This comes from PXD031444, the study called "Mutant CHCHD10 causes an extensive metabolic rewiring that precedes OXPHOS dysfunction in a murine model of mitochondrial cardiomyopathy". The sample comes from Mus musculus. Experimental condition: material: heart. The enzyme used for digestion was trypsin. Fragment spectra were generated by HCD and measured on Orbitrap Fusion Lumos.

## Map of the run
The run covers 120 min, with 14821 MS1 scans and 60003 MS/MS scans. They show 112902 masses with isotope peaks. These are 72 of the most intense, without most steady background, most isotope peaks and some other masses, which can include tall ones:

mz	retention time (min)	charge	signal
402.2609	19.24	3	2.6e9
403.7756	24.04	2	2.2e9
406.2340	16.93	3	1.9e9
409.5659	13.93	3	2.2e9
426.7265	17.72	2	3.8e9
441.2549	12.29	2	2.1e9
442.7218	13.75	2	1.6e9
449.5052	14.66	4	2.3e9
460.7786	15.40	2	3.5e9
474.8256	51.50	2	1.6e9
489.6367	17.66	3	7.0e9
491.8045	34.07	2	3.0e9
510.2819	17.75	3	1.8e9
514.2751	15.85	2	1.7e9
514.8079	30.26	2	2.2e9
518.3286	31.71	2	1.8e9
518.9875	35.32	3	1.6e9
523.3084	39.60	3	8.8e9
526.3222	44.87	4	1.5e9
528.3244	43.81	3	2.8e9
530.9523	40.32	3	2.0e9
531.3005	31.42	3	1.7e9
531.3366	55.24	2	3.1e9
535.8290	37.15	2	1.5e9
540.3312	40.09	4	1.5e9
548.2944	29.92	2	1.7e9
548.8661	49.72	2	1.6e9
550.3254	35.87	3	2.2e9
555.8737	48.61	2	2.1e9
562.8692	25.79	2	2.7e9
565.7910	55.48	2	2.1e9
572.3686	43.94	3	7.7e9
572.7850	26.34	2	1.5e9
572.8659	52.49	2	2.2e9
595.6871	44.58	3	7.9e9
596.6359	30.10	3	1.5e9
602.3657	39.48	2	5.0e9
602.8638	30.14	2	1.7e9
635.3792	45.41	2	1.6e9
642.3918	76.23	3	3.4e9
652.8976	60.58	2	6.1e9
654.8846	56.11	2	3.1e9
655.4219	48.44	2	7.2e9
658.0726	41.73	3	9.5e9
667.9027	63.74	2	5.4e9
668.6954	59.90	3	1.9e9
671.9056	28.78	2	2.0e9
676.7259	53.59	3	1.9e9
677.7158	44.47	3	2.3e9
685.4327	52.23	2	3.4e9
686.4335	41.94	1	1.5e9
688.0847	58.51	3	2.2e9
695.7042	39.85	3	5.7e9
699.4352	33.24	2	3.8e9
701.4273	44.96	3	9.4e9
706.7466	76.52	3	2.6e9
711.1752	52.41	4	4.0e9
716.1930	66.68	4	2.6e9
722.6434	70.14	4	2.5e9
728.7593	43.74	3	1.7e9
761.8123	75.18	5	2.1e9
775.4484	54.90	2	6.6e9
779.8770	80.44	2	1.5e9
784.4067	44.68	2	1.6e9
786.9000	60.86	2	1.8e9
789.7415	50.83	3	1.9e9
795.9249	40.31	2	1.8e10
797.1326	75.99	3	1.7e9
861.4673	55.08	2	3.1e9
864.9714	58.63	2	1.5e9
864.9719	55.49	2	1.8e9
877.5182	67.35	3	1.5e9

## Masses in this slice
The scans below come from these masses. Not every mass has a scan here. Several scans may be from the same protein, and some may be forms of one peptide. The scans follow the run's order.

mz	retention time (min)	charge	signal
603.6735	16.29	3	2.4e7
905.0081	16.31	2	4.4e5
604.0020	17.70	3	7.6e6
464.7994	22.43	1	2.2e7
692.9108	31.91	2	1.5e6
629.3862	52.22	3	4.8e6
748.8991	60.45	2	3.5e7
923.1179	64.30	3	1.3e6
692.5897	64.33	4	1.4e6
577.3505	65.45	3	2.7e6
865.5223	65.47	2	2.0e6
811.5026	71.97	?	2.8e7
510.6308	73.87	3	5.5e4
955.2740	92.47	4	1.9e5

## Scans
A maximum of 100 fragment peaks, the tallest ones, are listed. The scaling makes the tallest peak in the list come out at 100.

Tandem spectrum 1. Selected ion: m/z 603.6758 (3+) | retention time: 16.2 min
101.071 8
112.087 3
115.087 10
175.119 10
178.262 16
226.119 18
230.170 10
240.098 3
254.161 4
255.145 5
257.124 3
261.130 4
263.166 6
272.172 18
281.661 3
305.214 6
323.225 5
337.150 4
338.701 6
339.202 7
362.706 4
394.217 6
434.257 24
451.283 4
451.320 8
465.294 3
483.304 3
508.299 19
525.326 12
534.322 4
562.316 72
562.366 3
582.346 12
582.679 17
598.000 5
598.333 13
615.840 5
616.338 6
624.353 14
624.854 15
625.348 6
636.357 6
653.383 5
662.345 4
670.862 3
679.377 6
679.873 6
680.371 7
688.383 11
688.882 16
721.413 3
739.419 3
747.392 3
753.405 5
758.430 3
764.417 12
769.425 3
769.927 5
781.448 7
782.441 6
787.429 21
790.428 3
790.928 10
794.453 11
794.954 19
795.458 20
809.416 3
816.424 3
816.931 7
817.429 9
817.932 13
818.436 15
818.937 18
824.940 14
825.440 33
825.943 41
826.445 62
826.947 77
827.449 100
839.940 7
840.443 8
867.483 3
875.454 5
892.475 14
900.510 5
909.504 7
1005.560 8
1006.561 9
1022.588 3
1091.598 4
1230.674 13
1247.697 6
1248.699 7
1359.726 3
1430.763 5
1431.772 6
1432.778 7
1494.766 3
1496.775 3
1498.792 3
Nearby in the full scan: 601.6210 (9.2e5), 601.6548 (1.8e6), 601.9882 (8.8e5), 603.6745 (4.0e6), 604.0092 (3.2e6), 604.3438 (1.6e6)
Peak identities:
175.119,y1
272.172,y2
525.326,y4
263.166,y4++
653.383,y5
781.448,y6
909.504,y7
1022.588,y8
1247.697,y10
624.353,y10++
688.383,y11++
434.257,b1
562.316,b2
787.429,b4
900.510,b5
769.425,b10++
254.161,y2-H2O
255.145,y2-NH3
508.299,y4-NH3
636.357,y5-NH3
764.417,y6-NH3
892.475,y7-NH3
1005.560,y8-NH3
1230.674,y10-NH3
615.840,y10-NH3++
679.873,y11-NH3++
534.322,a2
598.000,parent-NH3+++
339.202,internal PQL
101.071,immonium Q
112.087,immonium R-NH3
305.214,cleaved tag
616.338,y10-NH3++ 13C
624.854,y10++ 13C
680.371,y11-NH3++ 13C
688.882,y11++ 13C
769.927,b10++ 13C
1006.561,y8-NH3 13C
1248.699,y10 13C
Candidates:
  [TMTpro]-EQPQLQQQPRPR | 99%
From: Hydroxysteroid dehydrogenase-like protein 2 (Hsdl2, Q2TPA8)

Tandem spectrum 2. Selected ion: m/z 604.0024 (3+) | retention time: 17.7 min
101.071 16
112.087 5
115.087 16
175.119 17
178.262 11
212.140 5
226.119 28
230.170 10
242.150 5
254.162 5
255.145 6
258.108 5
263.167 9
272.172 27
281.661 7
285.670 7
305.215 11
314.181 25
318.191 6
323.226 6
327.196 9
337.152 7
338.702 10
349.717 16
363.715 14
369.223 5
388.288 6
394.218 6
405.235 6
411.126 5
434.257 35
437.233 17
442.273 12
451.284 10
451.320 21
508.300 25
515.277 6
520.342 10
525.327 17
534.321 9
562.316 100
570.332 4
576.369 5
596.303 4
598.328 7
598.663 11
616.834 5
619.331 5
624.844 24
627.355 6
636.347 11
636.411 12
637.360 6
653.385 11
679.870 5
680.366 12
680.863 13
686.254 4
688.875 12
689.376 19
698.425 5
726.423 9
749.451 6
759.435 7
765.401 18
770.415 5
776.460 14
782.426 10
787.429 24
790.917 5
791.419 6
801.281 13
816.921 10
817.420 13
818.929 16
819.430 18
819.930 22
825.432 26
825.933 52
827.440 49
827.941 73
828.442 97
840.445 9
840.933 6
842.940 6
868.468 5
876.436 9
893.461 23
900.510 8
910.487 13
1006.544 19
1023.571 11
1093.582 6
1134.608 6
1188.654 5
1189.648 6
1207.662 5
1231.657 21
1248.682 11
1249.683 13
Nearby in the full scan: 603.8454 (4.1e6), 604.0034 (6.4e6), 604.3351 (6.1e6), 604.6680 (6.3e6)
Against scan 1, the neutral mass is about 0.98 Da heavier. Shared peaks include that scan's b2, b4, b5, y1, y2, y4, y4++ and y5. Moved by the same mass, divided by the ion's charge: that scan's y6 to 782.426, y7 to 910.487, y8 to 1023.571, y10 to 1248.682, y10++ to 624.844.
Peak identities:
175.119,y1
272.172,y2
525.327,y4
263.167,y4++
653.385,y5
327.196,y5++
782.426,y6
910.487,y7
1023.571,y8
1248.682,y10
624.844,y10++
688.875,y11++
434.257,b1
562.316,b2
787.429,b4
900.510,b5
254.162,y2-H2O
255.145,y2-NH3
508.300,y4-NH3
765.401,y6-NH3
893.461,y7-NH3
1006.544,y8-NH3
1134.608,y9-NH3
1231.657,y10-NH3
680.366,y11-NH3++
534.321,a2
759.435,a4
598.328,parent-NH3+++
596.303,internal PQLQQ[Deamidated]
101.071,immonium Q
112.087,immonium R-NH3
305.215,cleaved tag
598.663,parent-NH3+++ 13C
680.863,y11-NH3++ 13C
689.376,y11++ 13C
1249.683,y10 13C
Candidates:
  [TMTpro]-EQPQLQQ[Deamidated]QPRPR | 95%
From: Hydroxysteroid dehydrogenase-like protein 2 (Hsdl2, Q2TPA8)

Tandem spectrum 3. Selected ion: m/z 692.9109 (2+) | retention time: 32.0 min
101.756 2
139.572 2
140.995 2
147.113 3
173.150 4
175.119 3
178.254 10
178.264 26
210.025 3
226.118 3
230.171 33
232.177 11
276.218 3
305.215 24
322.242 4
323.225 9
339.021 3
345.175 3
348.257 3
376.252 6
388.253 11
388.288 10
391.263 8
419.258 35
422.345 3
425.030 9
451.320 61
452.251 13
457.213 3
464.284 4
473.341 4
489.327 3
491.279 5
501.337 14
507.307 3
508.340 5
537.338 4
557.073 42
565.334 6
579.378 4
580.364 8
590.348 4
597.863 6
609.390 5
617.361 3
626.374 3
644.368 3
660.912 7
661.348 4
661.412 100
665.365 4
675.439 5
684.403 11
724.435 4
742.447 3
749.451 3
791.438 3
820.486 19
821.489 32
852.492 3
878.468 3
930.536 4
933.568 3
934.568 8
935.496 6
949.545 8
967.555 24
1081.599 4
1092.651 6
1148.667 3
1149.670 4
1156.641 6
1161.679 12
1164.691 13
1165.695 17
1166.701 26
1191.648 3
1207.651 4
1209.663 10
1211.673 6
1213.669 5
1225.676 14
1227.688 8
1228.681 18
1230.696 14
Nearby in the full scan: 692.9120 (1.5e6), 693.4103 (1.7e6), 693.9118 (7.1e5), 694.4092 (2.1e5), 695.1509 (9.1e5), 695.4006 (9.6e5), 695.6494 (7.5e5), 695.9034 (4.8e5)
Peak identities:
451.320,y1
508.340,y2
609.390,y3
820.486,y5
933.568,y6
452.251,b1
565.334,b2
501.337,b2-CH4SO
537.338,a2
660.912,parent-CH4SO++
684.403,parent-NH3++
305.215,cleaved tag
Candidates:
  [TMTpro]-M[Oxidation]LPNTGK[TMTpro] | 95%
From: Hydroxysteroid dehydrogenase-like protein 2 (Hsdl2, Q2TPA8)

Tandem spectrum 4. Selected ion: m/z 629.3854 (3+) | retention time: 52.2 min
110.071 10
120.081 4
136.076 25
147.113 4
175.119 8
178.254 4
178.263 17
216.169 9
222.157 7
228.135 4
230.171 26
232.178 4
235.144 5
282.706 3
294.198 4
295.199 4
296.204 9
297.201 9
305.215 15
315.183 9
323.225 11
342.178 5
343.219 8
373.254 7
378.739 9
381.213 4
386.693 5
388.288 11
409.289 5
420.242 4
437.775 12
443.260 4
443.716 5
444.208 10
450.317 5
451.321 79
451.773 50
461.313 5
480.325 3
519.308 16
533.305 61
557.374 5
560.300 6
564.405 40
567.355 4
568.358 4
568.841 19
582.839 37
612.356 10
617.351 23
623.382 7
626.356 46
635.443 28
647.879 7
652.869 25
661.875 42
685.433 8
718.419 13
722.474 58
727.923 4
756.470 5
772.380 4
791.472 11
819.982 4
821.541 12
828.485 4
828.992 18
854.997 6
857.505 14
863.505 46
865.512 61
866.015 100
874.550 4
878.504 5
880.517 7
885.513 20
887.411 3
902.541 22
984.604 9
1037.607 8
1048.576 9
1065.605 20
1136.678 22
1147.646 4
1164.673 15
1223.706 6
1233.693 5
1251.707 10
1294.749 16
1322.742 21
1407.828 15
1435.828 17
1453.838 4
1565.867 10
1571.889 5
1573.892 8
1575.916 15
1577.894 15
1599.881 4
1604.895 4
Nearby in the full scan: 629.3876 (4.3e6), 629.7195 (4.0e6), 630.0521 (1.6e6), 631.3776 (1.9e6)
Peak identities:
451.321,y1
564.405,y2
282.706,y2++
635.443,y3
722.474,y4
821.541,y5
984.604,y6
461.313,b1
902.541,b5
451.773,b5++
1065.605,b6
533.305,b6++
1164.673,b7
582.839,b7++
1251.707,b8
626.356,b8++
1322.742,b9
661.875,b9++
1435.828,b10
718.419,b10++
1407.828,y10-H2O
557.374,b2-NH3
685.433,b3-NH3
343.219,b3-NH3++
756.470,b4-NH3
378.739,b4-NH3++
885.513,b5-NH3
443.260,b5-NH3++
1048.576,b6-NH3
1147.646,b7-NH3
1233.693,b8-H2O
617.351,b8-H2O++
652.869,b9-H2O++
874.550,a5
1037.607,a6
1136.678,a7
1223.706,a8
1294.749,a9
623.382,parent-H2O+++
136.076,immonium Y
305.215,cleaved tag
Candidates:
  [TMTpro]-RIQAEYVSALK[TMTpro] | 99%
From: Methylmalonic aciduria type A homolog, mitochondrial (Mmaa, Q8C7H1)

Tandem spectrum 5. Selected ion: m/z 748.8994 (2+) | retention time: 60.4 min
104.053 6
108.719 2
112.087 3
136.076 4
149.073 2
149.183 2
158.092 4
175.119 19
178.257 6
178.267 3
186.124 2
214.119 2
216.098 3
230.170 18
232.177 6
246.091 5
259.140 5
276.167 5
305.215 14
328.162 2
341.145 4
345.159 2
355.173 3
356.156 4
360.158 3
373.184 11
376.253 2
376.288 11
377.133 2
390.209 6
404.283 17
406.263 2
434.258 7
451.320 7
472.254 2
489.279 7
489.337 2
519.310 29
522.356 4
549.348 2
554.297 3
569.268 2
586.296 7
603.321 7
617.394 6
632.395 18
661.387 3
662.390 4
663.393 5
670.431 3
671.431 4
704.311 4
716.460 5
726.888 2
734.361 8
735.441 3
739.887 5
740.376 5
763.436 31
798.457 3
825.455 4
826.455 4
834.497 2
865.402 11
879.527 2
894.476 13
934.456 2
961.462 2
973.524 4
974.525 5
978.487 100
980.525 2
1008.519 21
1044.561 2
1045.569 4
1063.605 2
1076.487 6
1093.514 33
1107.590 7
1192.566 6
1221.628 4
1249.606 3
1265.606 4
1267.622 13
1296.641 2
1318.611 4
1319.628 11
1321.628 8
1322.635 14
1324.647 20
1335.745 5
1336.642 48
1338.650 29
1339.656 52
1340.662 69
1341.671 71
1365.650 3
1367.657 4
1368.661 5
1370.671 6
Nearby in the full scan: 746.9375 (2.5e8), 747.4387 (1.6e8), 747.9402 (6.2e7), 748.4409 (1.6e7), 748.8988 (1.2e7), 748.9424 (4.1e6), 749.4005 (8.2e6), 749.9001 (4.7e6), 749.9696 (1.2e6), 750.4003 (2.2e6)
Peak identities:
175.119,y1
276.167,y2
390.209,y3
489.279,y4
603.321,y5
734.361,y6
865.402,y7
978.487,y8
1093.514,y9
404.283,b1
519.310,b2
632.395,b3
763.436,b4
894.476,b5
1008.519,b6
1107.590,b7
1221.628,b8
158.092,y1-NH3
259.140,y2-NH3
373.184,y3-NH3
472.254,y4-NH3
586.296,y5-NH3
961.462,y8-NH3
1076.487,y9-NH3
376.288,a1
735.441,a4
980.525,a6
739.887,parent-H2O++
186.124,internal NV-CO
214.119,internal NV
216.098,internal NT
246.091,internal MN
328.162,internal NVN
345.159,internal MNV
360.158,internal DLM
377.133,internal MMN
104.053,immonium M
112.087,immonium R-NH3
305.215,cleaved tag
Candidates:
  [TMTpro]-VDLMMNVNTR | 99%
From: Hydroxysteroid dehydrogenase-like protein 2 (Hsdl2, Q2TPA8)

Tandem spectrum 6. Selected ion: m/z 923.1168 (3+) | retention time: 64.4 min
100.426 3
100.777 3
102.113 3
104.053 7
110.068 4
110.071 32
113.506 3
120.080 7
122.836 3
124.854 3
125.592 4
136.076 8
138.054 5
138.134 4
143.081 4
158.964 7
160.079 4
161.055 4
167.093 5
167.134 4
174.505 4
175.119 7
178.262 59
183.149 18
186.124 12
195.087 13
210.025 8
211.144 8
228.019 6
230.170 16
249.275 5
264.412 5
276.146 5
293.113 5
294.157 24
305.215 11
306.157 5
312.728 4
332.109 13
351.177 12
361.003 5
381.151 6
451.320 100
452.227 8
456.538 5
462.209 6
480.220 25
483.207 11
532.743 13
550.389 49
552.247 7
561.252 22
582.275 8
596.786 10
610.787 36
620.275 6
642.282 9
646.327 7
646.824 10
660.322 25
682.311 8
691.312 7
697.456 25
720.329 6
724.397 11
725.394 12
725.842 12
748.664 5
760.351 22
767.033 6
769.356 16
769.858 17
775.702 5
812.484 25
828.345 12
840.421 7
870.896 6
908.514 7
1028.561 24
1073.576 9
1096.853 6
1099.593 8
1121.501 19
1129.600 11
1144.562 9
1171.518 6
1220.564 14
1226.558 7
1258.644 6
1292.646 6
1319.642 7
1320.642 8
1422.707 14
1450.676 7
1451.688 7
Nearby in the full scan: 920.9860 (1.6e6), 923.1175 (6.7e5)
Peak identities:
451.320,y1
550.389,y2
697.456,y3
812.484,y4
1028.561,y6
1099.593,y7
1144.562,y18++
294.157,b3
351.177,b4
480.220,b5
1121.501,b11
561.252,b11++
1220.564,b12
610.787,b12++
1319.642,b13
660.322,b13++
1450.676,b14
725.842,b14++
769.356,b15++
276.146,b3-H2O
462.209,b5-H2O
552.247,b11-H2O++
760.351,b15-H2O++
452.227,a5
167.093,internal GH-CO
195.087,internal GH
332.109,internal TDD
381.151,internal GHGE
642.282,internal PSDRAD
104.053,immonium M
110.071,immonium H
120.080,immonium F
305.215,cleaved tag
769.858,b15++ 13C
1320.642,b13 13C
1451.688,b14 13C
Candidates:
  VGHGEPSDRADVVMSMATDDFVK[TMTpro] | 99%
From: Hydroxysteroid dehydrogenase-like protein 2 (Hsdl2, Q2TPA8)

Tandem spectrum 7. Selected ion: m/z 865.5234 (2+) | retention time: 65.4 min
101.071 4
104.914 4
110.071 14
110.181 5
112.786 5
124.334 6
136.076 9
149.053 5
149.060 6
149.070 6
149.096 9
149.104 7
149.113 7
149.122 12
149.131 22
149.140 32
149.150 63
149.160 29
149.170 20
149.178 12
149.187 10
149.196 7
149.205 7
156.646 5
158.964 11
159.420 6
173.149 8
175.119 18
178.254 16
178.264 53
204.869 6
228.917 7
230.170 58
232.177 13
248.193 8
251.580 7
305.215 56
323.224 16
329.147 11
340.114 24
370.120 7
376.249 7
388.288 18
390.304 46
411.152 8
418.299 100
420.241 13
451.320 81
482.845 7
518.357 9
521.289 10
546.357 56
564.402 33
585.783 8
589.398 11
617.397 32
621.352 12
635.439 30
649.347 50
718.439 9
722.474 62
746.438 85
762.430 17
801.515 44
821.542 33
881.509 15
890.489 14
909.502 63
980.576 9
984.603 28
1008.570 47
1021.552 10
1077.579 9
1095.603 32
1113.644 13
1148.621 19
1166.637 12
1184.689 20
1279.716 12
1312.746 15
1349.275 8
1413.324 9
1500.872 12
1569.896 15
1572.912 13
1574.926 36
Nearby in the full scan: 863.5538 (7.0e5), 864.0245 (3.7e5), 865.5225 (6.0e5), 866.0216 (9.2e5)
Against scan 4, this peptide measures about 156.10 Da lighter. Shared peaks include scan 4's y1, y2, y3, y4, y5 and y6. Shifted by that mass: that scan's b5 to 746.438 (b4 here), b6 to 909.502 (b5 here), b7 to 1008.570 (b6 here), b8 to 1095.603 (b7 here), b9 to 1166.637 (b8 here).
Peak identities:
451.320,y1
564.402,y2
635.439,y3
722.474,y4
821.542,y5
984.603,y6
1113.644,y7
1184.689,y8
1312.746,y9
418.299,b1
546.357,b2
617.397,b3
746.438,b4
909.502,b5
1008.570,b6
1095.603,b7
1166.637,b8
1279.716,b9
1148.621,b8-H2O
390.304,a1
518.357,a2
589.398,a3
718.439,a4
881.509,a5
980.576,a6
329.147,internal QAE
101.071,immonium Q
136.076,immonium Y
305.215,cleaved tag
Candidates:
  [TMTpro]-IQAEYVSALK[TMTpro] | 99%
From: Methylmalonic aciduria type A homolog, mitochondrial (Mmaa, Q8C7H1)

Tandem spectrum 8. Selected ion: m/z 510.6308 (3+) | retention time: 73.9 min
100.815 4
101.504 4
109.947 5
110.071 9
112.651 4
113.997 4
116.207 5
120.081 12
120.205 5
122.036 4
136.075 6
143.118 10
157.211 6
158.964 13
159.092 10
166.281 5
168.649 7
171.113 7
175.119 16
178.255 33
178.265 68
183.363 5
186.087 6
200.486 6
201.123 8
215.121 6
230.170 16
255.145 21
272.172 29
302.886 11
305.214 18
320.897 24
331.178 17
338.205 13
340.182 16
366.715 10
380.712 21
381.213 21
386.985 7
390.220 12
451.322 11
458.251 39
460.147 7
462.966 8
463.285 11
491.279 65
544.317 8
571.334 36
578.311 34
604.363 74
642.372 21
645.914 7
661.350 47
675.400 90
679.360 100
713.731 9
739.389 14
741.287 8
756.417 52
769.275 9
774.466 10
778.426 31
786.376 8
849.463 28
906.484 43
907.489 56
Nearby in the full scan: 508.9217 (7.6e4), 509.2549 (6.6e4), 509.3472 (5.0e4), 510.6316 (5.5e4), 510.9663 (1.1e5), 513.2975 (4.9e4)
Peak identities:
175.119,y1
272.172,y2
458.251,y3
571.334,y4
642.372,y5
756.417,y6
390.220,y10+++
491.279,b2
604.363,b3
675.400,b4
774.466,b5
255.145,y2-NH3
739.389,y6-NH3
463.285,a2
159.092,immonium W
305.214,cleaved tag
Candidates:
  [TMTpro]-GEIAVNALWPR | 99%
From: Hydroxysteroid dehydrogenase-like protein 2 (Hsdl2, Q2TPA8)

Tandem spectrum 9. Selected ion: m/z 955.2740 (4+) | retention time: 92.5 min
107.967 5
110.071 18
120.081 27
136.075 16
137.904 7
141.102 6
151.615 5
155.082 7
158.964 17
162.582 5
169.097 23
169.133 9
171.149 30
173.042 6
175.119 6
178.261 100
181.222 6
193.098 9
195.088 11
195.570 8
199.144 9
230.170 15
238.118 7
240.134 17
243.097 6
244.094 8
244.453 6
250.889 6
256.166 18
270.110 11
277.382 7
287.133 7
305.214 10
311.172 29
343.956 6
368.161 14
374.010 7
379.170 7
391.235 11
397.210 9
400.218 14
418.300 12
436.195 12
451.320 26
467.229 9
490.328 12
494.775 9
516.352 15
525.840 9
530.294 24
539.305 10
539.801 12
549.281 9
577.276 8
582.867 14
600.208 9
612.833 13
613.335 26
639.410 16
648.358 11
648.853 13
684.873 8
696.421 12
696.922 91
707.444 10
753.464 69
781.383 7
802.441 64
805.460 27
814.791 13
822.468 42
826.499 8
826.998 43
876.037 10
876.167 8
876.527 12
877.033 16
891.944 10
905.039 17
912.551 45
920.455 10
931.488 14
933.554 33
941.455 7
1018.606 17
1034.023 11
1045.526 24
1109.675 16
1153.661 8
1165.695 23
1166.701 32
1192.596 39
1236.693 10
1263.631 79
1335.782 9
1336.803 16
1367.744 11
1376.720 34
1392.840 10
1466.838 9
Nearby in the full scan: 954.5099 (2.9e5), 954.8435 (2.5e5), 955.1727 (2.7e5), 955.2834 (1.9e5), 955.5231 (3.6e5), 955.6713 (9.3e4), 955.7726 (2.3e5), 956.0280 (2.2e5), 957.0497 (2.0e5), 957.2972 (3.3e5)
Peak identities:
175.119,y1
802.441,y8
931.488,y9
1045.526,y10
1192.596,y11
1263.631,y12
1376.720,y13
891.944,y17++
920.455,y18++
1034.023,y21++
418.300,b1
490.328,b3++
525.840,b4++
582.867,b6++
639.410,b7++
1392.840,b8
696.922,b8++
753.464,b9++
826.998,b10++
876.527,b11++
905.039,b12++
933.554,b13++
1018.606,b15++
814.791,b19+++
876.167,b21+++
155.082,internal GP
195.088,internal GH
244.094,internal NE
270.110,internal GPD
110.071,immonium H
120.081,immonium F
305.214,cleaved tag
877.033,b11++ 13C
Candidates:
  [TMTpro]-IK[TMTpro]EAGGIDLFVGGIGPDGHIAFNEPGSSLVSR | 99%
From: Glucosamine-6-phosphate deaminase 2 (Gnpda2, Q9CRC9)

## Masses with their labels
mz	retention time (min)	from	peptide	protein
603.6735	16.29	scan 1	[TMTpro]-EQPQLQQQPRPR	Hsdl2
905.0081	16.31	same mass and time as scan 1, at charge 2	[TMTpro]-EQPQLQQQPRPR	Hsdl2
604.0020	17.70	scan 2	[TMTpro]-EQPQLQQ[Deamidated]QPRPR	Hsdl2
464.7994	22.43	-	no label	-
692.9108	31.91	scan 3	[TMTpro]-M[Oxidation]LPNTGK[TMTpro]	Hsdl2
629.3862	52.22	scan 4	[TMTpro]-RIQAEYVSALK[TMTpro]	Mmaa
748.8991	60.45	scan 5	[TMTpro]-VDLMMNVNTR	Hsdl2
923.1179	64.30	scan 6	VGHGEPSDRADVVMSMATDDFVK[TMTpro]	Hsdl2
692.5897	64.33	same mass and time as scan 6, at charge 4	VGHGEPSDRADVVMSMATDDFVK[TMTpro]	Hsdl2
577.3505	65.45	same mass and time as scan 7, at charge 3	[TMTpro]-IQAEYVSALK[TMTpro]	Mmaa
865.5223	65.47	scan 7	[TMTpro]-IQAEYVSALK[TMTpro]	Mmaa
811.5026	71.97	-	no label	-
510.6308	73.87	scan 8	[TMTpro]-GEIAVNALWPR	Hsdl2
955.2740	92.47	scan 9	[TMTpro]-IK[TMTpro]EAGGIDLFVGGIGPDGHIAFNEPGSSLVSR	Gnpda2

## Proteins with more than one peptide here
- Scans 1, 2, 3, 5, 6 and 8: 5 peptides of Hydroxysteroid dehydrogenase-like protein 2 (Hsdl2, Q2TPA8). These scans cover residues 1-7, 118-127, 188-198, 351-362 and 428-450 of its 490 residues.
- Scans 4 and 7: 2 peptides of Methylmalonic aciduria type A homolog, mitochondrial (Mmaa, Q8C7H1). These scans cover residues 298-308 of its 415 residues.